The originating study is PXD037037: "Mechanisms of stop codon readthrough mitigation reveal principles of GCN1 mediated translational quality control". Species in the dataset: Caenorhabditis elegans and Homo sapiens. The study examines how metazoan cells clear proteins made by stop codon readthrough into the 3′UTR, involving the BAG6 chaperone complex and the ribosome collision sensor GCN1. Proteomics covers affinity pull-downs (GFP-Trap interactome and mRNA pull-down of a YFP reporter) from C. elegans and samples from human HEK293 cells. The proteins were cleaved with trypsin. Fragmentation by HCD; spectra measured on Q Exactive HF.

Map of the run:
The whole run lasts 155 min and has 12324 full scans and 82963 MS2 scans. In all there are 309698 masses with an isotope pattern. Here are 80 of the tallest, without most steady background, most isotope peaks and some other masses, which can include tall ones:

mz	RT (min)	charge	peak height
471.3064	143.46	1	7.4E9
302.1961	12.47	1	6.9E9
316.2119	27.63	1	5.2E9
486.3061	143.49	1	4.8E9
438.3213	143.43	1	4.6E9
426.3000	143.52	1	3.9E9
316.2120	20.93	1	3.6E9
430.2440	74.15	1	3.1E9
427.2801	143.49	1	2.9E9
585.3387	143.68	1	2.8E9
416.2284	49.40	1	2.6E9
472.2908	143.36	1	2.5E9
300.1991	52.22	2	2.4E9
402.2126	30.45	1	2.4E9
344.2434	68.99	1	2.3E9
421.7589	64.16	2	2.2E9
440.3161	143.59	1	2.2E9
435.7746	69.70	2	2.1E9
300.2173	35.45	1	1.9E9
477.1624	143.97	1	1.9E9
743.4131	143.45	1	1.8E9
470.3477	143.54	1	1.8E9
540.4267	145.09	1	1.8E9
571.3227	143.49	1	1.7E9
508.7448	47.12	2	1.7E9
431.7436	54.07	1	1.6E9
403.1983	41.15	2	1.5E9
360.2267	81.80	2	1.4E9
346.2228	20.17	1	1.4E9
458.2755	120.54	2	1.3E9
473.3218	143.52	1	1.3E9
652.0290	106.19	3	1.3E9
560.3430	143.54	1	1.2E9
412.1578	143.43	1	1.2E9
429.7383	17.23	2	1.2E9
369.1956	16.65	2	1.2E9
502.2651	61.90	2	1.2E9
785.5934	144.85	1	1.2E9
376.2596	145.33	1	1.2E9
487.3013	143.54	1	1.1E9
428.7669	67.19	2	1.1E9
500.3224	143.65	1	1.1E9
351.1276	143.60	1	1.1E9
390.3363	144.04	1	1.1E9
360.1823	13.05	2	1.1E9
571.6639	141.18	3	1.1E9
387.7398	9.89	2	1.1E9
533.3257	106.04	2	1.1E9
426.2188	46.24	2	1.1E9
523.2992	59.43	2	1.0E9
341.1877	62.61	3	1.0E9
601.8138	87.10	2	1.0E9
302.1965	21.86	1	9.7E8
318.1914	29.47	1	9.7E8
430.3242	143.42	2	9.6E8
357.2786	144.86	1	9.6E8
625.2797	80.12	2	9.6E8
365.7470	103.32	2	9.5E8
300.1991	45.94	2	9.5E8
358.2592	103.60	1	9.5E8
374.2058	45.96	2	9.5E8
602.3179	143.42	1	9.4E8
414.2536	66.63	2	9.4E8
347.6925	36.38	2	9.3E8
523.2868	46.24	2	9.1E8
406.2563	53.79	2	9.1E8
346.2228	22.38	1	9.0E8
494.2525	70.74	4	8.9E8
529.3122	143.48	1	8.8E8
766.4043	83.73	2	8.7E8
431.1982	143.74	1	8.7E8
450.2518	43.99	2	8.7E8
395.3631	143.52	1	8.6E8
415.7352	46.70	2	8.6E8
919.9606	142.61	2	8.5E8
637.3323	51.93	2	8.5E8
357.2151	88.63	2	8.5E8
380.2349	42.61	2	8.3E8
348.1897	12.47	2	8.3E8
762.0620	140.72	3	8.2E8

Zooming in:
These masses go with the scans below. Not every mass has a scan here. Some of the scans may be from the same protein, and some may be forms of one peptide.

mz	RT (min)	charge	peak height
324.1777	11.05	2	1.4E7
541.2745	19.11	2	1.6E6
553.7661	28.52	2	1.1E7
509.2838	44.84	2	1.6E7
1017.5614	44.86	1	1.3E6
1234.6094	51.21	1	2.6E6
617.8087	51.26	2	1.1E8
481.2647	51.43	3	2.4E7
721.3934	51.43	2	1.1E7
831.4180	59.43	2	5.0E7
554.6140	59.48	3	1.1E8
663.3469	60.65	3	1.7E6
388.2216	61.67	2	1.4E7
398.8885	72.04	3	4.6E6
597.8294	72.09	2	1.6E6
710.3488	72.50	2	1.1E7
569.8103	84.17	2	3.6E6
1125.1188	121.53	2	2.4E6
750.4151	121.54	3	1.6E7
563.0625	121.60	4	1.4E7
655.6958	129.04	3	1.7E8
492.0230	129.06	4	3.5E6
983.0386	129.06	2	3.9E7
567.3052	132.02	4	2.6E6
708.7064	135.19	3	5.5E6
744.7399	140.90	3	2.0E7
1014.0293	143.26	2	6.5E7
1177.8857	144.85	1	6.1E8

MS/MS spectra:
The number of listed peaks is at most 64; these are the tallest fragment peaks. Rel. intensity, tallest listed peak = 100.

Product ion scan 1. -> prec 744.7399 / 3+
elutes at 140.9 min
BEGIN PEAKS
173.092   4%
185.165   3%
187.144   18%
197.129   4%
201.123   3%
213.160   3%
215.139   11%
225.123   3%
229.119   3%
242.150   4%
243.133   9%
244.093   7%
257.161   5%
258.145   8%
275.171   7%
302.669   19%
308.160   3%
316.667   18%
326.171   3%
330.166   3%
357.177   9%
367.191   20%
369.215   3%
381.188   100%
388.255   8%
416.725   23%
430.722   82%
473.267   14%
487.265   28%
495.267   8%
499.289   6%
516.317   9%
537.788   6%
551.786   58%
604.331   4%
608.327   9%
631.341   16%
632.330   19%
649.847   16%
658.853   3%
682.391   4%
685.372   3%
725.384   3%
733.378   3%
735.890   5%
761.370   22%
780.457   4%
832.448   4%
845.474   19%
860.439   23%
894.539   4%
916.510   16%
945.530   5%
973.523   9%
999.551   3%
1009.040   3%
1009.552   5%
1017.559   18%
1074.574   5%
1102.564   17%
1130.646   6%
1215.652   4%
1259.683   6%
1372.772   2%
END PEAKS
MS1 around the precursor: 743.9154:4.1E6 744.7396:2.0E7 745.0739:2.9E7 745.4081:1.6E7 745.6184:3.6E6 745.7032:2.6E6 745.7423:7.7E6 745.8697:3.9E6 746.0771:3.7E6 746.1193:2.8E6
Likeliest peptide: (pyro)-QRVQHEVIELTATIDQLQK (firm)
Protein: Paramyosin (unc-15, P10567)
Peak assignments:
BEGIN PEAKS
173.092   4% = int. TA
185.165   3% = int. VI-CO
187.144   18% = int. LT-CO
197.129   4% = int. LT-H2O
201.123   3% = int. EV-CO
213.160   3% = int. VI
215.139   11% = int. LT
225.123   3% = int. IE-H2O
229.119   3% = int. EV
242.150   4% = int. QL
243.133   9% = int. IE
244.093   7% = int. DQ
257.161   5% = y2-H2O
258.145   8% = y2-NH3
275.171   7% = y2
302.669   19% = n/a
308.160   3% = n/a
316.667   18% = b5 2+
326.171   3% = n/a
330.166   3% = int. TID
357.177   9% = int. IDQ
367.191   20% = n/a
369.215   3% = n/a
381.188   100% = b6 2+
388.255   8% = y3
416.725   23% = n/a
430.722   82% = b7 2+
473.267   14% = n/a
487.265   28% = b8 2+
495.267   8% = b4
499.289   6% = y4-NH3
516.317   9% = y4
537.788   6% = n/a
551.786   58% = b9 2+
604.331   4% = a5
608.327   9% = b10 2+
631.341   16% = y5
632.330   19% = b5
649.847   16% = b11-H2O 2+
658.853   3% = b11 2+
682.391   4% = n/a
685.372   3% = b12-H2O 2+
725.384   3% = n/a
733.378   3% = a6
735.890   5% = b13-H2O 2+
761.370   22% = b6
780.457   4% = n/a
832.448   4% = a7
845.474   19% = y7
860.439   23% = b7
894.539   4% = n/a
916.510   16% = y8
945.530   5% = a8
973.523   9% = b8
999.551   3% = y9-H2O
1009.040   3% = n/a
1009.552   5% = n/a
1017.559   18% = y9
1074.574   5% = a9
1102.564   17% = b9
1130.646   6% = y10
1215.652   4% = b10
1259.683   6% = y11
1372.772   2% = y12
END PEAKS

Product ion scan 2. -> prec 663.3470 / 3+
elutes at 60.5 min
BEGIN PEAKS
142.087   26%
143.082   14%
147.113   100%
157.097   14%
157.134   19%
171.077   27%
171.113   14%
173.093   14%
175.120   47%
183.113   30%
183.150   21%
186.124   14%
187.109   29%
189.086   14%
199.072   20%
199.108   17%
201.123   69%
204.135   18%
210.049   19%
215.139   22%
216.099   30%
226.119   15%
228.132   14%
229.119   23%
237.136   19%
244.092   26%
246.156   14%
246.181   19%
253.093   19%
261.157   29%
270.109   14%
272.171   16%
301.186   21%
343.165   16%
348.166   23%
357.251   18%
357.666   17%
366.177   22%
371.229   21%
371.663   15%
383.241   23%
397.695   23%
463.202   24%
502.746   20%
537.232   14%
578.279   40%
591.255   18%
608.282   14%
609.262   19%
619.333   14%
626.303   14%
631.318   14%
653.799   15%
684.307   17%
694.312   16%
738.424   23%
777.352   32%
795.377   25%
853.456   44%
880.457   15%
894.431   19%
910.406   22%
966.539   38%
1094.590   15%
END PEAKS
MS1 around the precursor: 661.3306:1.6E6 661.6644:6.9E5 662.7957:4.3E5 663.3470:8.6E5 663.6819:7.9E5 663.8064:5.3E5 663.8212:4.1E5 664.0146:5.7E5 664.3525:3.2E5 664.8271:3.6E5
Likeliest peptide: EVHDQK(cm)VQLDNLQHVK (fair)
Protein: Paramyosin (unc-15, P10567), if the peptide is right
Peak assignments:
BEGIN PEAKS
142.087   26% = n/a
143.082   14% = n/a
147.113   100% = y1
157.097   14% = n/a
157.134   19% = n/a
171.077   27% = n/a
171.113   14% = n/a
173.093   14% = n/a
175.120   47% = n/a
183.113   30% = n/a
183.150   21% = n/a
186.124   14% = n/a
187.109   29% = n/a
189.086   14% = n/a
199.072   20% = n/a
199.108   17% = n/a
201.123   69% = a2
204.135   18% = n/a
210.049   19% = n/a
215.139   22% = n/a
216.099   30% = n/a
226.119   15% = n/a
228.132   14% = n/a
229.119   23% = b2
237.136   19% = n/a
244.092   26% = n/a
246.156   14% = n/a
246.181   19% = y2
253.093   19% = n/a
261.157   29% = n/a
270.109   14% = n/a
272.171   16% = n/a
301.186   21% = n/a
343.165   16% = n/a
348.166   23% = b3-H2O
357.251   18% = n/a
357.666   17% = n/a
366.177   22% = b3
371.229   21% = n/a
371.663   15% = n/a
383.241   23% = y3
397.695   23% = n/a
463.202   24% = n/a
502.746   20% = b8-H2O 2+
537.232   14% = n/a
578.279   40% = n/a
591.255   18% = b5-H2O
608.282   14% = n/a
609.262   19% = b5
619.333   14% = n/a
626.303   14% = n/a
631.318   14% = n/a
653.799   15% = n/a
684.307   17% = n/a
694.312   16% = n/a
738.424   23% = y6
777.352   32% = b6-H2O
795.377   25% = n/a
853.456   44% = y7
880.457   15% = y14 2+
894.431   19% = b7
910.406   22% = n/a
966.539   38% = y8
1094.590   15% = y9
END PEAKS

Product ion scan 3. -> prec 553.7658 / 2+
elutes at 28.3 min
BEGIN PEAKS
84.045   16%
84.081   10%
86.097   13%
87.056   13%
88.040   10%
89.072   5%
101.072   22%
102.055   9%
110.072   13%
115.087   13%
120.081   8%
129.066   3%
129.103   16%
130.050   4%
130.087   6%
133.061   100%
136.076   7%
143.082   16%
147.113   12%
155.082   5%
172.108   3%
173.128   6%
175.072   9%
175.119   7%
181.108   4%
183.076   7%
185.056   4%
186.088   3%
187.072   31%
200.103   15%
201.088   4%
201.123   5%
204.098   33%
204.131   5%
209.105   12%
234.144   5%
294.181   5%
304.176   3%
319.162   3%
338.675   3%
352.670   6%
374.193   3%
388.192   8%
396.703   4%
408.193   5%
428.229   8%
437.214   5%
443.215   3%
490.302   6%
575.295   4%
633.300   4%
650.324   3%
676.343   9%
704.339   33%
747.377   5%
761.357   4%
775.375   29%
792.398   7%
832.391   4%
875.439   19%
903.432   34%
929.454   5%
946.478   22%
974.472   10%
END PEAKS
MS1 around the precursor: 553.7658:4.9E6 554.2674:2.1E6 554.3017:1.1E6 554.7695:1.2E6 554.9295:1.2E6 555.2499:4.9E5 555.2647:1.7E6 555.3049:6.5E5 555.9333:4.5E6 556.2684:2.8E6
Likeliest peptide: AAERFEAQAN (firm)
Protein: Paramyosin (unc-15, P10567)
Peak assignments:
BEGIN PEAKS
84.045   16% = immonium E-H2O
84.081   10% = n/a
86.097   13% = n/a
87.056   13% = immonium N
88.040   10% = n/a
89.072   5% = n/a
101.072   22% = immonium Q
102.055   9% = immonium E
110.072   13% = n/a
115.087   13% = a2
120.081   8% = immonium F
129.066   3% = n/a
129.103   16% = n/a
130.050   4% = n/a
130.087   6% = n/a
133.061   100% = y1
136.076   7% = n/a
143.082   16% = b2
147.113   12% = n/a
155.082   5% = n/a
172.108   3% = int. AQ-CO
173.128   6% = n/a
175.072   9% = n/a
175.119   7% = n/a
181.108   4% = n/a
183.076   7% = int. AE-H2O
185.056   4% = n/a
186.088   3% = y2-H2O
187.072   31% = y2-NH3
200.103   15% = int. AQ
201.088   4% = int. AE
201.123   5% = n/a
204.098   33% = y2
204.131   5% = n/a
209.105   12% = n/a
234.144   5% = n/a
294.181   5% = n/a
304.176   3% = int. RF
319.162   3% = n/a
338.675   3% = n/a
352.670   6% = b6 2+
374.193   3% = n/a
388.192   8% = b7 2+
396.703   4% = n/a
408.193   5% = n/a
428.229   8% = b4
437.214   5% = n/a
443.215   3% = b8-H2O 2+
490.302   6% = n/a
575.295   4% = b5
633.300   4% = n/a
650.324   3% = n/a
676.343   9% = a6
704.339   33% = b6
747.377   5% = a7
761.357   4% = n/a
775.375   29% = b7
792.398   7% = n/a
832.391   4% = n/a
875.439   19% = a8
903.432   34% = b8
929.454   5% = n/a
946.478   22% = a9
974.472   10% = b9
END PEAKS

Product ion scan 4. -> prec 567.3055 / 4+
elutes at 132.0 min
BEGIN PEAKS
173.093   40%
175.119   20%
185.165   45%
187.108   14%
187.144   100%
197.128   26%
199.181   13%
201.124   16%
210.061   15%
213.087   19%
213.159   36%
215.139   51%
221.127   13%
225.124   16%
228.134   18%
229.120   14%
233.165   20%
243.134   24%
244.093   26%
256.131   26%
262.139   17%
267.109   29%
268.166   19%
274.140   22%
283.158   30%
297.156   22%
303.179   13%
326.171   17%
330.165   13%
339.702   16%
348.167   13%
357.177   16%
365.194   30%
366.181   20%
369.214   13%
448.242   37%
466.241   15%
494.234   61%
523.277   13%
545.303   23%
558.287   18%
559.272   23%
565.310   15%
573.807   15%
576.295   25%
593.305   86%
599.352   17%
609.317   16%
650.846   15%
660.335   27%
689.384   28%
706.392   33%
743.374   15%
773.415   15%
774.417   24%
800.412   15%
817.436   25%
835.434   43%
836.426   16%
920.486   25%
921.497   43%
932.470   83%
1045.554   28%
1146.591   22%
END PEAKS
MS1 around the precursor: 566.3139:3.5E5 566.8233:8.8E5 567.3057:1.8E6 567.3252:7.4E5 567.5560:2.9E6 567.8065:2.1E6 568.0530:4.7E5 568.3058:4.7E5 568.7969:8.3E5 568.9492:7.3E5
Likeliest peptide: VQHEVIELTATIDQLQK(cm)DK (fair)
Protein: Paramyosin (unc-15, P10567), if the peptide is right
Peak assignments:
BEGIN PEAKS
173.093   40% = int. TA
175.119   20% = n/a
185.165   45% = int. VI-CO
187.108   14% = n/a
187.144   100% = int. LT-CO
197.128   26% = int. LT-H2O
199.181   13% = n/a
201.124   16% = int. EV-CO
210.061   15% = n/a
213.087   19% = n/a
213.159   36% = int. VI
215.139   51% = int. LT
221.127   13% = n/a
225.124   16% = int. IE-H2O
228.134   18% = b2
229.120   14% = int. EV
233.165   20% = n/a
243.134   24% = int. IE
244.093   26% = int. DQ
256.131   26% = int. TAT-H2O
262.139   17% = y2
267.109   29% = int. HE
268.166   19% = n/a
274.140   22% = int. TAT
283.158   30% = n/a
297.156   22% = b5 2+
303.179   13% = n/a
326.171   17% = n/a
330.165   13% = int. TID
339.702   16% = n/a
348.167   13% = b3-NH3
357.177   16% = int. IDQ
365.194   30% = b3
366.181   20% = n/a
369.214   13% = n/a
448.242   37% = y3
466.241   15% = b8-NH3 2+
494.234   61% = b4
523.277   13% = y8 2+
545.303   23% = n/a
558.287   18% = y4-H2O
559.272   23% = y4-NH3
565.310   15% = a5
573.807   15% = y9 2+
576.295   25% = y4
593.305   86% = b5
599.352   17% = n/a
609.317   16% = y10 2+
650.846   15% = y11-H2O 2+
660.335   27% = n/a
689.384   28% = y5
706.392   33% = b6
743.374   15% = n/a
773.415   15% = n/a
774.417   24% = n/a
800.412   15% = y6-NH3
817.436   25% = y6
835.434   43% = b7
836.426   16% = n/a
920.486   25% = n/a
921.497   43% = n/a
932.470   83% = y7
1045.554   28% = y8
1146.591   22% = y9
END PEAKS

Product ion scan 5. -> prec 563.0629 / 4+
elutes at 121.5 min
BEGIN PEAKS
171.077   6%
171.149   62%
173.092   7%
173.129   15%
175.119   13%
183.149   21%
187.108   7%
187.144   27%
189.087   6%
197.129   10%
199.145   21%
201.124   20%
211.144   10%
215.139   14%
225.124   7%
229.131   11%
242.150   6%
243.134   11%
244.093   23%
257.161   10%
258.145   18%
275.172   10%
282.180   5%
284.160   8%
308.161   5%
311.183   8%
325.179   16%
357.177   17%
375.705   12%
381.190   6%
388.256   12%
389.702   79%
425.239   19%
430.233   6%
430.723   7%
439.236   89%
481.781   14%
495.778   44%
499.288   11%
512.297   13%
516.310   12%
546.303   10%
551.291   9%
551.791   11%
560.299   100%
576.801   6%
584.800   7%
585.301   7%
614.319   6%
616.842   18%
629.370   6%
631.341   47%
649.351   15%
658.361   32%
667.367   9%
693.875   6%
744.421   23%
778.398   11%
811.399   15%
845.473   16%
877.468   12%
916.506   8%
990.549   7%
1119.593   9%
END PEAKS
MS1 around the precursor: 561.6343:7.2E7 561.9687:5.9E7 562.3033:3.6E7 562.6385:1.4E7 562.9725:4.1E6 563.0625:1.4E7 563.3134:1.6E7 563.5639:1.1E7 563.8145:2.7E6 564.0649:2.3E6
Relative to scan 1, the neutral mass is about 17.02 Da heavier. Shared peaks include scan 1's y2, y3, y4, y5, y7 and y8. Moved by the same mass, divided by the ion's charge: that scan's b4 to 512.30, b5 to 649.35, b5 2+ to 325.18, b6 to 778.40, b6 2+ to 389.70.
Likeliest peptide: QRVQHEVIELTATIDQLQK (firm)
Protein: Paramyosin (unc-15, P10567)
Peak assignments:
BEGIN PEAKS
171.077   6% = n/a
171.149   62% = n/a
173.092   7% = int. TA
173.129   15% = n/a
175.119   13% = n/a
183.149   21% = n/a
187.108   7% = n/a
187.144   27% = int. LT-CO
189.087   6% = n/a
197.129   10% = int. LT-H2O
199.145   21% = n/a
201.124   20% = n/a
211.144   10% = n/a
215.139   14% = int. LT
225.124   7% = int. IE-H2O
229.131   11% = n/a
242.150   6% = int. QL
243.134   11% = int. IE
244.093   23% = int. DQ
257.161   10% = y2-H2O
258.145   18% = y2-NH3
275.172   10% = y2
282.180   5% = n/a
284.160   8% = n/a
308.161   5% = n/a
311.183   8% = n/a
325.179   16% = b5 2+
357.177   17% = int. IDQ
375.705   12% = n/a
381.190   6% = b6-NH3 2+
388.256   12% = y3
389.702   79% = b6 2+
425.239   19% = n/a
430.233   6% = b7-H2O 2+
430.723   7% = b7-NH3 2+
439.236   89% = b7 2+
481.781   14% = n/a
495.778   44% = b8 2+
499.288   11% = y4-NH3
512.297   13% = b4
516.310   12% = y4
546.303   10% = n/a
551.291   9% = b9-H2O 2+
551.791   11% = b9-NH3 2+
560.299   100% = b9 2+
576.801   6% = n/a
584.800   7% = n/a
585.301   7% = n/a
614.319   6% = y5-NH3
616.842   18% = b10 2+
629.370   6% = n/a
631.341   47% = y5
649.351   15% = b5
658.361   32% = b11-H2O 2+
667.367   9% = b11 2+
693.875   6% = b12-H2O 2+
744.421   23% = y6
778.398   11% = b6
811.399   15% = n/a
845.473   16% = y7
877.468   12% = b7
916.506   8% = y8
990.549   7% = b8
1119.593   9% = b9
END PEAKS

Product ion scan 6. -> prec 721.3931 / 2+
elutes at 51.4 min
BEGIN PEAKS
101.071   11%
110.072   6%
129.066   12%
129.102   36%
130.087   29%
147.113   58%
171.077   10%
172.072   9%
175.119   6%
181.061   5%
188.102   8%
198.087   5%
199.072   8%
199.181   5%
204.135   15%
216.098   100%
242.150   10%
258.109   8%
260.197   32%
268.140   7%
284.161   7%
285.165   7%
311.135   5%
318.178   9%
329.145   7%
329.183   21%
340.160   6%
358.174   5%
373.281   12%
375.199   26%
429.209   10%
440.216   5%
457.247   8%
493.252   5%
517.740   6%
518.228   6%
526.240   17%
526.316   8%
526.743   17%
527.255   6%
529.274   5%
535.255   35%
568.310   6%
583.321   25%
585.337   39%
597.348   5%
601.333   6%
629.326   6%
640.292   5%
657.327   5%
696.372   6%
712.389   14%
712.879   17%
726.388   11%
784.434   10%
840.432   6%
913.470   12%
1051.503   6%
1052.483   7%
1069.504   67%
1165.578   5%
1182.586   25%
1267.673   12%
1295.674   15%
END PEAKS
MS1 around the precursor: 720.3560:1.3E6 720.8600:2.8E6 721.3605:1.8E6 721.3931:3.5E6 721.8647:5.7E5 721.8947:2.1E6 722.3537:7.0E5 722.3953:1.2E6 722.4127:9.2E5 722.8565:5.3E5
Likeliest peptide: QRLQAENNDLLK (firm)
Protein: Paramyosin (unc-15, P10567)
Peak assignments:
BEGIN PEAKS
101.071   11% = a1
110.072   6% = n/a
129.066   12% = n/a
129.102   36% = y1-H2O
130.087   29% = y1-NH3
147.113   58% = y1
171.077   10% = n/a
172.072   9% = n/a
175.119   6% = n/a
181.061   5% = n/a
188.102   8% = n/a
198.087   5% = n/a
199.072   8% = n/a
199.181   5% = n/a
204.135   15% = n/a
216.098   100% = n/a
242.150   10% = int. LQ
258.109   8% = n/a
260.197   32% = y2
268.140   7% = b2-NH3
284.161   7% = n/a
285.165   7% = b2
311.135   5% = int. QAE-H2O
318.178   9% = n/a
329.145   7% = int. QAE
329.183   21% = n/a
340.160   6% = n/a
358.174   5% = n/a
373.281   12% = y3
375.199   26% = n/a
429.209   10% = n/a
440.216   5% = n/a
457.247   8% = n/a
493.252   5% = n/a
517.740   6% = n/a
518.228   6% = n/a
526.240   17% = n/a
526.316   8% = n/a
526.743   17% = b9-NH3 2+
527.255   6% = n/a
529.274   5% = n/a
535.255   35% = b9 2+
568.310   6% = n/a
583.321   25% = n/a
585.337   39% = n/a
597.348   5% = b5
601.333   6% = n/a
629.326   6% = n/a
640.292   5% = n/a
657.327   5% = n/a
696.372   6% = n/a
712.389   14% = precursor-H2O 2+
712.879   17% = precursor-NH3 2+
726.388   11% = b6
784.434   10% = n/a
840.432   6% = b7
913.470   12% = n/a
1051.503   6% = n/a
1052.483   7% = b9-NH3
1069.504   67% = b9
1165.578   5% = n/a
1182.586   25% = b10
1267.673   12% = a11
1295.674   15% = b11
END PEAKS

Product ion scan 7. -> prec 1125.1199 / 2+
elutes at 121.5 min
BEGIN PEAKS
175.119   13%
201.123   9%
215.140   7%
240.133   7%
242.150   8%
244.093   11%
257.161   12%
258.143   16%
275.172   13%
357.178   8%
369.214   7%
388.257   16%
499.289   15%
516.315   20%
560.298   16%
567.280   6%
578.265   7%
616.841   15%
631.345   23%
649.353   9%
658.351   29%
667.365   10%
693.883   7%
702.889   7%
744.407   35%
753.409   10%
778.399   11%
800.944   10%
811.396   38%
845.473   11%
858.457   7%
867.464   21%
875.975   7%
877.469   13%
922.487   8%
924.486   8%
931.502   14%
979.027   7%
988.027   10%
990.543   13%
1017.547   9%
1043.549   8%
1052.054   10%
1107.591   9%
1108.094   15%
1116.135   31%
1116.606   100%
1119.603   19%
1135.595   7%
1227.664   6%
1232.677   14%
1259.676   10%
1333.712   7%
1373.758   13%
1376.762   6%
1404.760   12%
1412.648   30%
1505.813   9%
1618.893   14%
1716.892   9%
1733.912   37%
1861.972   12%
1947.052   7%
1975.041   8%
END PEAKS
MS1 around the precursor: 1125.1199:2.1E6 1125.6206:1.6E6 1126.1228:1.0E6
The same neutral mass as scan 5, at another charge and at about the same time. Recurring here: that scan's b9 2+, b10 2+, b11 2+, y2, y3, y4, y5 and y7.
Likeliest peptide: QRVQHEVIELTATIDQLQK (fair) or RQVQHEVIELTATIDQLQK (speculative)
These differ by one swap of neighbours.
Protein: Paramyosin (unc-15, P10567), if the peptide is right
Peak assignments for the first candidate:
BEGIN PEAKS
175.119   13% = n/a
201.123   9% = n/a
215.140   7% = int. LT
240.133   7% = n/a
242.150   8% = int. QL
244.093   11% = int. DQ
257.161   12% = y2-H2O
258.143   16% = y2-NH3
275.172   13% = y2
357.178   8% = int. IDQ
369.214   7% = n/a
388.257   16% = y3
499.289   15% = y4-NH3
516.315   20% = y4
560.298   16% = b9 2+
567.280   6% = n/a
578.265   7% = n/a
616.841   15% = b10 2+
631.345   23% = y5
649.353   9% = b5
658.351   29% = b11-H2O 2+
667.365   10% = b11 2+
693.883   7% = b12-H2O 2+
702.889   7% = b12 2+
744.407   35% = b13-H2O 2+
753.409   10% = b13 2+
778.399   11% = b6
800.944   10% = y14 2+
811.396   38% = n/a
845.473   11% = y7
858.457   7% = b15-H2O 2+
867.464   21% = b15 2+
875.975   7% = n/a
877.469   13% = b7
922.487   8% = b16-H2O 2+
924.486   8% = y16-H2O 2+
931.502   14% = b16 2+
979.027   7% = b17-H2O 2+
988.027   10% = b17 2+
990.543   13% = b8
1017.547   9% = y9
1043.549   8% = b18-NH3 2+
1052.054   10% = b18 2+
1107.591   9% = n/a
1108.094   15% = n/a
1116.135   31% = n/a
1116.606   100% = precursor-NH3 2+
1119.603   19% = b9
1135.595   7% = n/a
1227.664   6% = n/a
1232.677   14% = b10
1259.676   10% = y11
1333.712   7% = b11
1373.758   13% = n/a
1376.762   6% = a12
1404.760   12% = b12
1412.648   30% = n/a
1505.813   9% = b13
1618.893   14% = b14
1716.892   9% = b15-NH3
1733.912   37% = b15
1861.972   12% = b16
1947.052   7% = y17-H2O
1975.041   8% = b17
END PEAKS

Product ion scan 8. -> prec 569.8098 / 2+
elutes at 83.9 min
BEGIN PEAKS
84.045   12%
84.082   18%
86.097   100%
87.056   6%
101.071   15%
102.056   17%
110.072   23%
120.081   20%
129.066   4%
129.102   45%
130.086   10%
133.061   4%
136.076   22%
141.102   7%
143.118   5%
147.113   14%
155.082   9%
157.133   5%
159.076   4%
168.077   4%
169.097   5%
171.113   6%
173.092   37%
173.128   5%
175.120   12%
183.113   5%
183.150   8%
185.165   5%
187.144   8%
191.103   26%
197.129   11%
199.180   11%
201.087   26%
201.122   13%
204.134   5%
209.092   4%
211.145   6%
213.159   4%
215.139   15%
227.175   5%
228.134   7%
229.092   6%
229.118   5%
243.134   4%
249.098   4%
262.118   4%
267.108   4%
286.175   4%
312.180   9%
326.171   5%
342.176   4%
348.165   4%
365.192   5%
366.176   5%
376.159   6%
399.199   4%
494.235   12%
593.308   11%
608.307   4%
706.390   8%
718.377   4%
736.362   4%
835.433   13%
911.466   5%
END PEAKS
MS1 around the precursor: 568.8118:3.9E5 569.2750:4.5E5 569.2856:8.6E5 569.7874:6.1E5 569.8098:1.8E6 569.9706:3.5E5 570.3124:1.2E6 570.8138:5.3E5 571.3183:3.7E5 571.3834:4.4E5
Likeliest peptide: VQHEVIELTA (firm)
Protein: Paramyosin (unc-15, P10567)
Peak assignments:
BEGIN PEAKS
84.045   12% = immonium E-H2O
84.082   18% = n/a
86.097   100% = immonium L/I
87.056   6% = n/a
101.071   15% = immonium Q
102.056   17% = immonium E
110.072   23% = immonium H
120.081   20% = n/a
129.066   4% = n/a
129.102   45% = n/a
130.086   10% = n/a
133.061   4% = n/a
136.076   22% = n/a
141.102   7% = n/a
143.118   5% = n/a
147.113   14% = n/a
155.082   9% = n/a
157.133   5% = n/a
159.076   4% = n/a
168.077   4% = n/a
169.097   5% = n/a
171.113   6% = n/a
173.092   37% = y2-H2O
173.128   5% = n/a
175.120   12% = n/a
183.113   5% = n/a
183.150   8% = n/a
185.165   5% = n/a
187.144   8% = n/a
191.103   26% = y2
197.129   11% = n/a
199.180   11% = n/a
201.087   26% = n/a
201.122   13% = n/a
204.134   5% = n/a
209.092   4% = n/a
211.145   6% = n/a
213.159   4% = n/a
215.139   15% = n/a
227.175   5% = n/a
228.134   7% = b2
229.092   6% = n/a
229.118   5% = n/a
243.134   4% = n/a
249.098   4% = n/a
262.118   4% = n/a
267.108   4% = n/a
286.175   4% = y3-H2O
312.180   9% = n/a
326.171   5% = n/a
342.176   4% = n/a
348.165   4% = b3-NH3
365.192   5% = b3
366.176   5% = int. HEV
376.159   6% = n/a
399.199   4% = n/a
494.235   12% = b4
593.308   11% = b5
608.307   4% = n/a
706.390   8% = b6
718.377   4% = n/a
736.362   4% = n/a
835.433   13% = b7
911.466   5% = n/a
END PEAKS

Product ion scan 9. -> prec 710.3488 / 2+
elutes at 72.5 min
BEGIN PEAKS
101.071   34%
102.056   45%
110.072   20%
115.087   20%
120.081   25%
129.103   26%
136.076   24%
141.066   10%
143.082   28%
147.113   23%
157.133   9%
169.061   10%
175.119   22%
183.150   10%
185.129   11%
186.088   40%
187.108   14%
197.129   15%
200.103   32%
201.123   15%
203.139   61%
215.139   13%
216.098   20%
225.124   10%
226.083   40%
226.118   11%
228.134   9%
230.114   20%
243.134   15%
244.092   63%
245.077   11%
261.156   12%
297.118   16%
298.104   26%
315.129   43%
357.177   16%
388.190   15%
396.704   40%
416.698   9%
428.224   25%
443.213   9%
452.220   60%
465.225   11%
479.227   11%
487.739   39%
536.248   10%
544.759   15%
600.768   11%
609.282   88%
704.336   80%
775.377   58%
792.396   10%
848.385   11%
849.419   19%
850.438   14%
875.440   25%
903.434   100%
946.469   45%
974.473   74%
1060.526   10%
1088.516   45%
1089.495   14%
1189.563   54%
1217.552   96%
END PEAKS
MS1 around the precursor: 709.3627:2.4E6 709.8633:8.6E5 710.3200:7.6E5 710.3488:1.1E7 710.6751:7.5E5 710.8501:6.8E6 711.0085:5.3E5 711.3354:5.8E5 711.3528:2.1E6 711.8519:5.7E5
Against scan 3, the neutral mass is about 313.17 Da heavier. Recurring here: that scan's b2, b4, b6, b7, b7 2+, b8 and b9.
Likeliest peptide: AAERFEAQANELA (firm)
Protein: Paramyosin (unc-15, P10567)
Peak assignments:
BEGIN PEAKS
101.071   34% = immonium Q
102.056   45% = immonium E
110.072   20% = n/a
115.087   20% = a2
120.081   25% = immonium F
129.103   26% = n/a
136.076   24% = n/a
141.066   10% = n/a
143.082   28% = b2
147.113   23% = n/a
157.133   9% = n/a
169.061   10% = n/a
175.119   22% = n/a
183.150   10% = n/a
185.129   11% = y2-H2O
186.088   40% = int. AN
187.108   14% = n/a
197.129   15% = n/a
200.103   32% = int. AQ
201.123   15% = n/a
203.139   61% = y2
215.139   13% = int. EL-CO
216.098   20% = int. NE-CO
225.124   10% = int. EL-H2O
226.083   40% = int. NE-H2O
226.118   11% = n/a
228.134   9% = n/a
230.114   20% = n/a
243.134   15% = int. EL
244.092   63% = int. NE
245.077   11% = n/a
261.156   12% = n/a
297.118   16% = int. ANE-H2O
298.104   26% = n/a
315.129   43% = int. ANE
357.177   16% = int. NEL
388.190   15% = b7 2+
396.704   40% = n/a
416.698   9% = n/a
428.224   25% = b4
443.213   9% = b8-H2O 2+
452.220   60% = b8 2+
465.225   11% = n/a
479.227   11% = b9-NH3 2+
487.739   39% = b9 2+
536.248   10% = b10-NH3 2+
544.759   15% = b10 2+
600.768   11% = b11-NH3 2+
609.282   88% = b11 2+
704.336   80% = b6
775.377   58% = b7
792.396   10% = n/a
848.385   11% = n/a
849.419   19% = n/a
850.438   14% = n/a
875.440   25% = a8
903.434   100% = b8
946.469   45% = a9
974.473   74% = b9
1060.526   10% = n/a
1088.516   45% = b10
1089.495   14% = n/a
1189.563   54% = a11
1217.552   96% = b11
END PEAKS

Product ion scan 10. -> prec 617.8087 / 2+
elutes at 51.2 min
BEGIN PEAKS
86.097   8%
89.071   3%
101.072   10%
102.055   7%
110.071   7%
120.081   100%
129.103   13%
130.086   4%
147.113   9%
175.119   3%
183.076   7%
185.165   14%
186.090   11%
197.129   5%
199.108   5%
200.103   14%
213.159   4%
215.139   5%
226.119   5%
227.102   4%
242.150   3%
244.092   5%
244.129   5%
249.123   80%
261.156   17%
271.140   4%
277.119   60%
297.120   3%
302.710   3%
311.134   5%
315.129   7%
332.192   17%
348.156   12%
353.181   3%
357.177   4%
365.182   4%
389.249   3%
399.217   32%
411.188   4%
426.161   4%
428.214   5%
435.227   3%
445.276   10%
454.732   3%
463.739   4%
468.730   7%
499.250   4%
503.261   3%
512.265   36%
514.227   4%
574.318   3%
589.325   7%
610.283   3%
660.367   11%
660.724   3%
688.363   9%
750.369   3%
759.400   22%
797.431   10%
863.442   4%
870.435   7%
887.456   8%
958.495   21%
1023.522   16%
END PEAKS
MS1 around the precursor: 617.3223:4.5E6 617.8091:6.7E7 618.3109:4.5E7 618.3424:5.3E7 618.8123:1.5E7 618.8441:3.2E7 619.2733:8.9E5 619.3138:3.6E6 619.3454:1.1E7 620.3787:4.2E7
Likeliest peptide: FEAQANELANK (firm)
Protein: Paramyosin (unc-15, P10567)
Peak assignments:
BEGIN PEAKS
86.097   8% = immonium L/I
89.071   3% = n/a
101.072   10% = immonium Q
102.055   7% = immonium E
110.071   7% = n/a
120.081   100% = immonium F
129.103   13% = y1-H2O
130.086   4% = y1-NH3
147.113   9% = y1
175.119   3% = n/a
183.076   7% = n/a
185.165   14% = n/a
186.090   11% = n/a
197.129   5% = n/a
199.108   5% = n/a
200.103   14% = int. AQ
213.159   4% = n/a
215.139   5% = n/a
226.119   5% = n/a
227.102   4% = n/a
242.150   3% = n/a
244.092   5% = int. NE
244.129   5% = y2-NH3
249.123   80% = a2
261.156   17% = y2
271.140   4% = int. AQA
277.119   60% = b2
297.120   3% = int. ANE-H2O
302.710   3% = n/a
311.134   5% = n/a
315.129   7% = int. ANE
332.192   17% = y3
348.156   12% = b3
353.181   3% = n/a
357.177   4% = int. NEL
365.182   4% = n/a
389.249   3% = n/a
399.217   32% = n/a
411.188   4% = n/a
426.161   4% = n/a
428.214   5% = int. ANEL
435.227   3% = y8-H2O 2+
445.276   10% = y4
454.732   3% = n/a
463.739   4% = n/a
468.730   7% = n/a
499.250   4% = n/a
503.261   3% = n/a
512.265   36% = n/a
514.227   4% = n/a
574.318   3% = y5
589.325   7% = n/a
610.283   3% = n/a
660.367   11% = n/a
660.724   3% = n/a
688.363   9% = y6
750.369   3% = n/a
759.400   22% = y7
797.431   10% = n/a
863.442   4% = n/a
870.435   7% = y8-NH3
887.456   8% = y8
958.495   21% = y9
1023.522   16% = n/a
END PEAKS
Probable second peptide in the scan: LVPEHAAELTR, charge 2, m/z 618.34; its peaks: 175.12 y1; 213.16 b2; 389.25 y3; 660.37 y6; 797.43 y7; 1023.52 y9

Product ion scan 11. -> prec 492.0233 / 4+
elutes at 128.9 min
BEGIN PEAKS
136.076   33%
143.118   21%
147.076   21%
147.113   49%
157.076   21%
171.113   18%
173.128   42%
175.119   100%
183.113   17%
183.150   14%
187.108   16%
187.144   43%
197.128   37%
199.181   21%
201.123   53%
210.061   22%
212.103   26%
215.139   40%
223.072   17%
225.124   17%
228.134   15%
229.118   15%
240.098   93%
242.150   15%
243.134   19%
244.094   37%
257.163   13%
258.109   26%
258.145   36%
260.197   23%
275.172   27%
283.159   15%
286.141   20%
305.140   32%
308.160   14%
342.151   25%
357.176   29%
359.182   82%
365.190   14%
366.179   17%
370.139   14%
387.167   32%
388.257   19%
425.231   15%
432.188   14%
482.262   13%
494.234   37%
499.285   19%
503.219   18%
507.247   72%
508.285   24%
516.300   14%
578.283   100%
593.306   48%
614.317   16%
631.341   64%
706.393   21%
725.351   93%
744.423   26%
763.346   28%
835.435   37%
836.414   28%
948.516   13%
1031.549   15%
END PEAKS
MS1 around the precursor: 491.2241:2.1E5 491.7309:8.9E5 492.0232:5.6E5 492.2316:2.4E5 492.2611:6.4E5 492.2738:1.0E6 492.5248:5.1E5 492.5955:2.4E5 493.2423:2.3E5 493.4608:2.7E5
Relative to scan 5, this peptide measures about 284.16 Da lighter. The peaks in common include that scan's y2, y3, y5 and y6. Shifted by that mass: scan 5's b4 to 228.13 (b2 here), b5 to 365.19 (b3 here), b6 to 494.23 (b4 here), b7 to 593.31 (b5 here), b8 to 706.39 (b6 here).
Likeliest peptide: VQHEVIELTATIDQLQK (firm)
Protein: Paramyosin (unc-15, P10567)
Peak assignments:
BEGIN PEAKS
136.076   33% = n/a
143.118   21% = n/a
147.076   21% = n/a
147.113   49% = y1
157.076   21% = n/a
171.113   18% = n/a
173.128   42% = n/a
175.119   100% = n/a
183.113   17% = n/a
183.150   14% = n/a
187.108   16% = n/a
187.144   43% = n/a
197.128   37% = n/a
199.181   21% = n/a
201.123   53% = n/a
210.061   22% = n/a
212.103   26% = n/a
215.139   40% = n/a
223.072   17% = n/a
225.124   17% = n/a
228.134   15% = b2
229.118   15% = n/a
240.098   93% = n/a
242.150   15% = n/a
243.134   19% = n/a
244.094   37% = n/a
257.163   13% = y2-H2O
258.109   26% = n/a
258.145   36% = y2-NH3
260.197   23% = n/a
275.172   27% = y2
283.159   15% = n/a
286.141   20% = n/a
305.140   32% = n/a
308.160   14% = n/a
342.151   25% = n/a
357.176   29% = int. IDQ
359.182   82% = n/a
365.190   14% = b3
366.179   17% = int. HEV
370.139   14% = n/a
387.167   32% = n/a
388.257   19% = y3
425.231   15% = n/a
432.188   14% = n/a
482.262   13% = n/a
494.234   37% = b4
499.285   19% = y4-NH3
503.219   18% = n/a
507.247   72% = n/a
508.285   24% = n/a
516.300   14% = n/a
578.283   100% = n/a
593.306   48% = b5
614.317   16% = y5-NH3
631.341   64% = y5
706.393   21% = b6
725.351   93% = n/a
744.423   26% = y6
763.346   28% = n/a
835.435   37% = b7
836.414   28% = n/a
948.516   13% = b8
1031.549   15% = b9-H2O
END PEAKS

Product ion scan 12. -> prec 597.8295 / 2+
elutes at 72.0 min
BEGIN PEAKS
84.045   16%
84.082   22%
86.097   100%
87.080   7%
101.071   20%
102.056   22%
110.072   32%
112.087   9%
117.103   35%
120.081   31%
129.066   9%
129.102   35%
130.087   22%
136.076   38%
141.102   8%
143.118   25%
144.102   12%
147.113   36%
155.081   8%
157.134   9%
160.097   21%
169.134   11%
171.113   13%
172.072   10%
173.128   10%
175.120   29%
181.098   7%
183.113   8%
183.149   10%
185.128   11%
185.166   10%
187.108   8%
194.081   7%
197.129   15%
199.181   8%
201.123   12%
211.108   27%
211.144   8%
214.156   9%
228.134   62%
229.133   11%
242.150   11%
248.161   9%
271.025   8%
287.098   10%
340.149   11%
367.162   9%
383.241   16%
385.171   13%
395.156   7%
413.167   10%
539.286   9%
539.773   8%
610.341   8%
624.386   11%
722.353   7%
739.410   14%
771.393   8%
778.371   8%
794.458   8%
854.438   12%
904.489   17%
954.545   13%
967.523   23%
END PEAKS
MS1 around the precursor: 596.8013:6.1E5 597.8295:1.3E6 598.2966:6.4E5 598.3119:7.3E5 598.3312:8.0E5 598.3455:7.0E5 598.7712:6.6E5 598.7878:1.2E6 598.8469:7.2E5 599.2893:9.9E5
Likeliest peptide: VQLDN(deam)LQHVK (good)
Protein: Paramyosin (unc-15, P10567)
Peak assignments:
BEGIN PEAKS
84.045   16% = immonium Q-NH3
84.082   22% = immonium K-NH3
86.097   100% = immonium L/I
87.080   7% = n/a
101.071   20% = immonium Q
102.056   22% = n/a
110.072   32% = immonium H
112.087   9% = n/a
117.103   35% = n/a
120.081   31% = n/a
129.066   9% = n/a
129.102   35% = y1-H2O
130.087   22% = y1-NH3
136.076   38% = n/a
141.102   8% = n/a
143.118   25% = n/a
144.102   12% = n/a
147.113   36% = y1
155.081   8% = n/a
157.134   9% = n/a
160.097   21% = n/a
169.134   11% = n/a
171.113   13% = n/a
172.072   10% = n/a
173.128   10% = n/a
175.120   29% = n/a
181.098   7% = n/a
183.113   8% = n/a
183.149   10% = n/a
185.128   11% = n/a
185.166   10% = n/a
187.108   8% = n/a
194.081   7% = n/a
197.129   15% = n/a
199.181   8% = n/a
201.123   12% = n/a
211.108   27% = b2-NH3
211.144   8% = n/a
214.156   9% = n/a
228.134   62% = b2
229.133   11% = n/a
242.150   11% = n/a
248.161   9% = n/a
271.025   8% = n/a
287.098   10% = n/a
340.149   11% = n/a
367.162   9% = n/a
383.241   16% = y3
385.171   13% = n/a
395.156   7% = n/a
413.167   10% = n/a
539.286   9% = y9-H2O 2+
539.773   8% = n/a
610.341   8% = n/a
624.386   11% = y5
722.353   7% = n/a
739.410   14% = y6
771.393   8% = n/a
778.371   8% = n/a
794.458   8% = n/a
854.438   12% = y7
904.489   17% = n/a
954.545   13% = n/a
967.523   23% = y8
END PEAKS

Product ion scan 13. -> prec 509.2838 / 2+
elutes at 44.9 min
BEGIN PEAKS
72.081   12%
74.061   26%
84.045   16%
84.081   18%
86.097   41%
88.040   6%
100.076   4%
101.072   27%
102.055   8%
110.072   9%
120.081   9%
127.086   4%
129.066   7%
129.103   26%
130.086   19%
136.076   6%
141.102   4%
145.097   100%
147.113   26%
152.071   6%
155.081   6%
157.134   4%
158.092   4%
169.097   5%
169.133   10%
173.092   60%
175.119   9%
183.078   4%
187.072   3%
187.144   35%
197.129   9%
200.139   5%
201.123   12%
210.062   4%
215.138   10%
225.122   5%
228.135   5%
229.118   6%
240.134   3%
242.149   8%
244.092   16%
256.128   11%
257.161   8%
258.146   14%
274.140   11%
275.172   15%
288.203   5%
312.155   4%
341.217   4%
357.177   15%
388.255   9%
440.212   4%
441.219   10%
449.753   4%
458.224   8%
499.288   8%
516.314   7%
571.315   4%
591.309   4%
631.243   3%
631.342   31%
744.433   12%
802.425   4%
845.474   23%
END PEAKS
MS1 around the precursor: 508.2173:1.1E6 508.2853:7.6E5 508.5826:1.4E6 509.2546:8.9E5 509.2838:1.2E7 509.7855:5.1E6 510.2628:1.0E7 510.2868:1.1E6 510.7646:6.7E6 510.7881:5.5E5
Against scan 11, this peptide measures about 947.51 Da lighter. Recurring here: scan 11's y1, y2, y3, y5 and y6.
Likeliest peptide: TATIDQLQK (firm)
Protein: Paramyosin (unc-15, P10567)
Peak assignments:
BEGIN PEAKS
72.081   12% = n/a
74.061   26% = a1
84.045   16% = immonium Q-NH3
84.081   18% = immonium K-NH3
86.097   41% = immonium L/I
88.040   6% = immonium D
100.076   4% = n/a
101.072   27% = immonium Q
102.055   8% = n/a
110.072   9% = n/a
120.081   9% = n/a
127.086   4% = n/a
129.066   7% = n/a
129.103   26% = y1-H2O
130.086   19% = y1-NH3
136.076   6% = n/a
141.102   4% = n/a
145.097   100% = a2
147.113   26% = y1
152.071   6% = n/a
155.081   6% = b2-H2O
157.134   4% = n/a
158.092   4% = n/a
169.097   5% = n/a
169.133   10% = n/a
173.092   60% = b2
175.119   9% = n/a
183.078   4% = n/a
187.072   3% = n/a
187.144   35% = int. TI-CO
197.129   9% = int. TI-H2O
200.139   5% = n/a
201.123   12% = int. ID-CO
210.062   4% = n/a
215.138   10% = int. TI
225.122   5% = n/a
228.135   5% = n/a
229.118   6% = int. ID
240.134   3% = n/a
242.149   8% = int. QL
244.092   16% = int. DQ
256.128   11% = b3-H2O
257.161   8% = y2-H2O
258.146   14% = y2-NH3
274.140   11% = b3
275.172   15% = y2
288.203   5% = n/a
312.155   4% = n/a
341.217   4% = n/a
357.177   15% = int. IDQ
388.255   9% = y3
440.212   4% = n/a
441.219   10% = n/a
449.753   4% = y8-H2O 2+
458.224   8% = int. TIDQ
499.288   8% = y4-NH3
516.314   7% = y4
571.315   4% = n/a
591.309   4% = n/a
631.243   3% = n/a
631.342   31% = y5
744.433   12% = y6
802.425   4% = n/a
845.474   23% = y7
END PEAKS

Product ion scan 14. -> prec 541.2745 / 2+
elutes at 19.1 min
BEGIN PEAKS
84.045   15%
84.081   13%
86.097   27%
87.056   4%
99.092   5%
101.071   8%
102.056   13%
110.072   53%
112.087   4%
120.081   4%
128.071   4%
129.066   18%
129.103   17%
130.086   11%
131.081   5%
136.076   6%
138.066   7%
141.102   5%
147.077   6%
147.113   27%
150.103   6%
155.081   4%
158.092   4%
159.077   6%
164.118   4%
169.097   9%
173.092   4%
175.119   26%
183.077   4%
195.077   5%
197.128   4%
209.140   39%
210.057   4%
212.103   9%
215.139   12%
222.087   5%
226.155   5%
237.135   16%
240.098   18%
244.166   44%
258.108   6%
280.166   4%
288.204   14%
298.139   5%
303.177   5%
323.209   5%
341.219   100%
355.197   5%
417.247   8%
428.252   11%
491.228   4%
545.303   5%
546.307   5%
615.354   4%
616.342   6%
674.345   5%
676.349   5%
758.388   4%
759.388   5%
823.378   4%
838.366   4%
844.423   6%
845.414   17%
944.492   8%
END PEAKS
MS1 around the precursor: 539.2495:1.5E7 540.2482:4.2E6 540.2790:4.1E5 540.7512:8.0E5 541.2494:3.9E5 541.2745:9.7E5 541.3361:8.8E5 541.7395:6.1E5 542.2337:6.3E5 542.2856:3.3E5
Likeliest peptide: HVNDLAQ(deam)QR (tentative) or HVN(deam)DLAQQR (speculative) or HVNDLAQQ(deam)R (speculative)
The fragments leave the site open.
Protein: Paramyosin (unc-15, P10567), if the peptide is right
Peak assignments for the first candidate:
BEGIN PEAKS
84.045   15% = immonium Q-NH3
84.081   13% = n/a
86.097   27% = immonium L/I
87.056   4% = immonium N
99.092   5% = n/a
101.071   8% = immonium Q
102.056   13% = n/a
110.072   53% = immonium H
112.087   4% = immonium R-NH3
120.081   4% = n/a
128.071   4% = n/a
129.066   18% = n/a
129.103   17% = n/a
130.086   11% = n/a
131.081   5% = n/a
136.076   6% = n/a
138.066   7% = n/a
141.102   5% = n/a
147.077   6% = n/a
147.113   27% = n/a
150.103   6% = n/a
155.081   4% = n/a
158.092   4% = y1-NH3
159.077   6% = n/a
164.118   4% = n/a
169.097   9% = n/a
173.092   4% = n/a
175.119   26% = y1
183.077   4% = n/a
195.077   5% = n/a
197.128   4% = n/a
209.140   39% = a2
210.057   4% = n/a
212.103   9% = n/a
215.139   12% = n/a
222.087   5% = n/a
226.155   5% = n/a
237.135   16% = b2
240.098   18% = n/a
244.166   44% = n/a
258.108   6% = n/a
280.166   4% = n/a
288.204   14% = n/a
298.139   5% = n/a
303.177   5% = y2
323.209   5% = n/a
341.219   100% = n/a
355.197   5% = n/a
417.247   8% = n/a
428.252   11% = n/a
491.228   4% = n/a
545.303   5% = n/a
546.307   5% = n/a
615.354   4% = n/a
616.342   6% = y5
674.345   5% = n/a
676.349   5% = n/a
758.388   4% = n/a
759.388   5% = n/a
823.378   4% = n/a
838.366   4% = n/a
844.423   6% = n/a
845.414   17% = y7
944.492   8% = n/a
END PEAKS

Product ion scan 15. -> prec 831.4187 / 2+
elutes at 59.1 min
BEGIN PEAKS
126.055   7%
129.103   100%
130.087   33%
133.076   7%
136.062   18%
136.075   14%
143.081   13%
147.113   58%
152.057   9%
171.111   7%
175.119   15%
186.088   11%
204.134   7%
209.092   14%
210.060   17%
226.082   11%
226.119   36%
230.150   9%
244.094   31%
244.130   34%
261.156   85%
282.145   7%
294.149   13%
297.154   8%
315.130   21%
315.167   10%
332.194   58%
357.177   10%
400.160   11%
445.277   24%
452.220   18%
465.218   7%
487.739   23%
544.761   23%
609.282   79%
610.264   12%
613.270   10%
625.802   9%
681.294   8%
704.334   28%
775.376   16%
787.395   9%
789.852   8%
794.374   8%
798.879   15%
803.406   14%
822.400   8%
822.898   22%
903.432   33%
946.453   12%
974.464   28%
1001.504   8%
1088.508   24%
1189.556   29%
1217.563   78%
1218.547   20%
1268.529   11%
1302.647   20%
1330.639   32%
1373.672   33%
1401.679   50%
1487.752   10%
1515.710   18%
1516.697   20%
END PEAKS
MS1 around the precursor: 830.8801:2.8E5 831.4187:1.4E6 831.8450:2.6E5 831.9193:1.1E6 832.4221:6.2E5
Compared with scan 9, this peptide measures about 242.14 Da heavier. The peaks in common include that scan's b8, b8 2+, b9, b9 2+, b10, b10 2+, b11 and b11 2+. Shifted by that mass: that scan's y2 to 445.28 (y4 here).
Likeliest peptide: AAERFEAQANELANK (firm)
Protein: Paramyosin (unc-15, P10567)
Peak assignments:
BEGIN PEAKS
126.055   7% = n/a
129.103   100% = y1-H2O
130.087   33% = y1-NH3
133.076   7% = n/a
136.062   18% = n/a
136.075   14% = n/a
143.081   13% = b2
147.113   58% = y1
152.057   9% = n/a
171.111   7% = n/a
175.119   15% = n/a
186.088   11% = int. AN
204.134   7% = n/a
209.092   14% = n/a
210.060   17% = n/a
226.082   11% = int. NE-H2O
226.119   36% = n/a
230.150   9% = n/a
244.094   31% = int. NE
244.130   34% = a3
261.156   85% = y2
282.145   7% = n/a
294.149   13% = n/a
297.154   8% = n/a
315.130   21% = int. ANE
315.167   10% = y3-NH3
332.194   58% = y3
357.177   10% = int. NEL
400.160   11% = n/a
445.277   24% = y4
452.220   18% = b8 2+
465.218   7% = n/a
487.739   23% = b9 2+
544.761   23% = b10 2+
609.282   79% = b11 2+
610.264   12% = n/a
613.270   10% = n/a
625.802   9% = n/a
681.294   8% = n/a
704.334   28% = b6
775.376   16% = b7
787.395   9% = n/a
789.852   8% = n/a
794.374   8% = n/a
798.879   15% = n/a
803.406   14% = n/a
822.400   8% = n/a
822.898   22% = precursor-NH3 2+
903.432   33% = b8
946.453   12% = n/a
974.464   28% = b9
1001.504   8% = n/a
1088.508   24% = b10
1189.556   29% = a11
1217.563   78% = b11
1218.547   20% = n/a
1268.529   11% = n/a
1302.647   20% = a12
1330.639   32% = b12
1373.672   33% = y12-NH3
1401.679   50% = b13
1487.752   10% = n/a
1515.710   18% = b14
1516.697   20% = n/a
END PEAKS

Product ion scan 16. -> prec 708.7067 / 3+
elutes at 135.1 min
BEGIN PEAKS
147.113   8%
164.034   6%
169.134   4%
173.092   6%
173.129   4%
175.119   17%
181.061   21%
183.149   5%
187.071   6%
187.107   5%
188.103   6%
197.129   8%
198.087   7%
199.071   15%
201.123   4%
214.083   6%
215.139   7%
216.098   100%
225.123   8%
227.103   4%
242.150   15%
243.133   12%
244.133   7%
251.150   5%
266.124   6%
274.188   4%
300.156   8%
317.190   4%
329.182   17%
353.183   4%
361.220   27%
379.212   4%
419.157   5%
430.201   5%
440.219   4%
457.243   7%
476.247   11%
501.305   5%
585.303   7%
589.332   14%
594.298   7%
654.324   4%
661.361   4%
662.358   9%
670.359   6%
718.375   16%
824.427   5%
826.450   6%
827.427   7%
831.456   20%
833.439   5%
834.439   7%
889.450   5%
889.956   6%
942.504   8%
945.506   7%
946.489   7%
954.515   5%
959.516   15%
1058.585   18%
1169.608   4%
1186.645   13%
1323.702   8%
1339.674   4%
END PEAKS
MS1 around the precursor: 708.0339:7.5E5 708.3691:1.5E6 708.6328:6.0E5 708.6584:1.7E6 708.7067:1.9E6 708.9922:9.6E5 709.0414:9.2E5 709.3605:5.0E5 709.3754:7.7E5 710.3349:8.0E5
Likeliest peptide: SQLQSQLH(ox)QVQLELDSVR (tentative)
Protein: Paramyosin (unc-15, P10567), if the peptide is right
Peak assignments:
BEGIN PEAKS
147.113   8% = n/a
164.034   6% = n/a
169.134   4% = n/a
173.092   6% = n/a
173.129   4% = n/a
175.119   17% = y1
181.061   21% = n/a
183.149   5% = n/a
187.071   6% = n/a
187.107   5% = int. SV
188.103   6% = a2
197.129   8% = n/a
198.087   7% = b2-H2O
199.071   15% = b2-NH3
201.123   4% = n/a
214.083   6% = n/a
215.139   7% = int. LE-CO
216.098   100% = b2
225.123   8% = int. LE-H2O
227.103   4% = n/a
242.150   15% = int. QL
243.133   12% = int. LE
244.133   7% = n/a
251.150   5% = n/a
266.124   6% = n/a
274.188   4% = y2
300.156   8% = n/a
317.190   4% = n/a
329.182   17% = b3
353.183   4% = n/a
361.220   27% = y3
379.212   4% = n/a
419.157   5% = n/a
430.201   5% = n/a
440.219   4% = b4-NH3
457.243   7% = b4
476.247   11% = y4
501.305   5% = n/a
585.303   7% = n/a
589.332   14% = y5
594.298   7% = n/a
654.324   4% = b6-H2O
661.361   4% = n/a
662.358   9% = n/a
670.359   6% = y11 2+
718.375   16% = y6
824.427   5% = n/a
826.450   6% = n/a
827.427   7% = n/a
831.456   20% = y7
833.439   5% = n/a
834.439   7% = y14 2+
889.450   5% = n/a
889.956   6% = y15-NH3 2+
942.504   8% = n/a
945.506   7% = n/a
946.489   7% = n/a
954.515   5% = n/a
959.516   15% = y8
1058.585   18% = y9
1169.608   4% = y10-NH3
1186.645   13% = y10
1323.702   8% = n/a
1339.674   4% = n/a
END PEAKS

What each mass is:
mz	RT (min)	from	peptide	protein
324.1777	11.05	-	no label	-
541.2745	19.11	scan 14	HVNDLAQ(deam)QR (uncertain)	unc-15, if the peptide is right
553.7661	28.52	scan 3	AAERFEAQAN	unc-15
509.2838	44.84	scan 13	TATIDQLQK	unc-15
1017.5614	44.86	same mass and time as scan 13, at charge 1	TATIDQLQK	unc-15
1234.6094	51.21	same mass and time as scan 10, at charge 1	FEAQANELANK	unc-15
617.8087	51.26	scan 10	FEAQANELANK	unc-15
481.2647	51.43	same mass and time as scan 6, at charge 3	QRLQAENNDLLK	unc-15
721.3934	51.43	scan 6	QRLQAENNDLLK	unc-15
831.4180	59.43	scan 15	AAERFEAQANELANK	unc-15
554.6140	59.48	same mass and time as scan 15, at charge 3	AAERFEAQANELANK	unc-15
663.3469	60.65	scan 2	EVHDQK(cm)VQLDNLQHVK (uncertain)	unc-15, if the peptide is right
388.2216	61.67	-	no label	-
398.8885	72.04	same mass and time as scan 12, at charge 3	VQLDN(deam)LQHVK	unc-15
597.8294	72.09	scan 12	VQLDN(deam)LQHVK	unc-15
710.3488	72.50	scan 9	AAERFEAQANELA	unc-15
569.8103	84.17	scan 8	VQHEVIELTA	unc-15
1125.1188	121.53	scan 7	QRVQHEVIELTATIDQLQK (uncertain)	unc-15, if the peptide is right
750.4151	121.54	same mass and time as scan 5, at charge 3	QRVQHEVIELTATIDQLQK	unc-15
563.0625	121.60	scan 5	QRVQHEVIELTATIDQLQK	unc-15
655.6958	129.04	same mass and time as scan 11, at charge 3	VQHEVIELTATIDQLQK	unc-15
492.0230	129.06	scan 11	VQHEVIELTATIDQLQK	unc-15
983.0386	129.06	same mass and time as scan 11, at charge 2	VQHEVIELTATIDQLQK	unc-15
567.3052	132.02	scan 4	VQHEVIELTATIDQLQK(cm)DK (uncertain)	unc-15, if the peptide is right
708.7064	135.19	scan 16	SQLQSQLH(ox)QVQLELDSVR (only a guess)	unc-15, if the peptide is right
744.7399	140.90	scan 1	(pyro)-QRVQHEVIELTATIDQLQK	unc-15
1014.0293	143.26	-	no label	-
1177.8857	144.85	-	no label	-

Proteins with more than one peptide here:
- Scans 1, 3, 5, 6, 8, 9, 10, 11, 12, 13 and 15: 10 peptides of Paramyosin (unc-15, P10567). These scans cover residues 149-167, 175-189, 205-216 and 223-232 of its 872 residues. Scans 2, 4, 7, 14 and 16 may belong here too.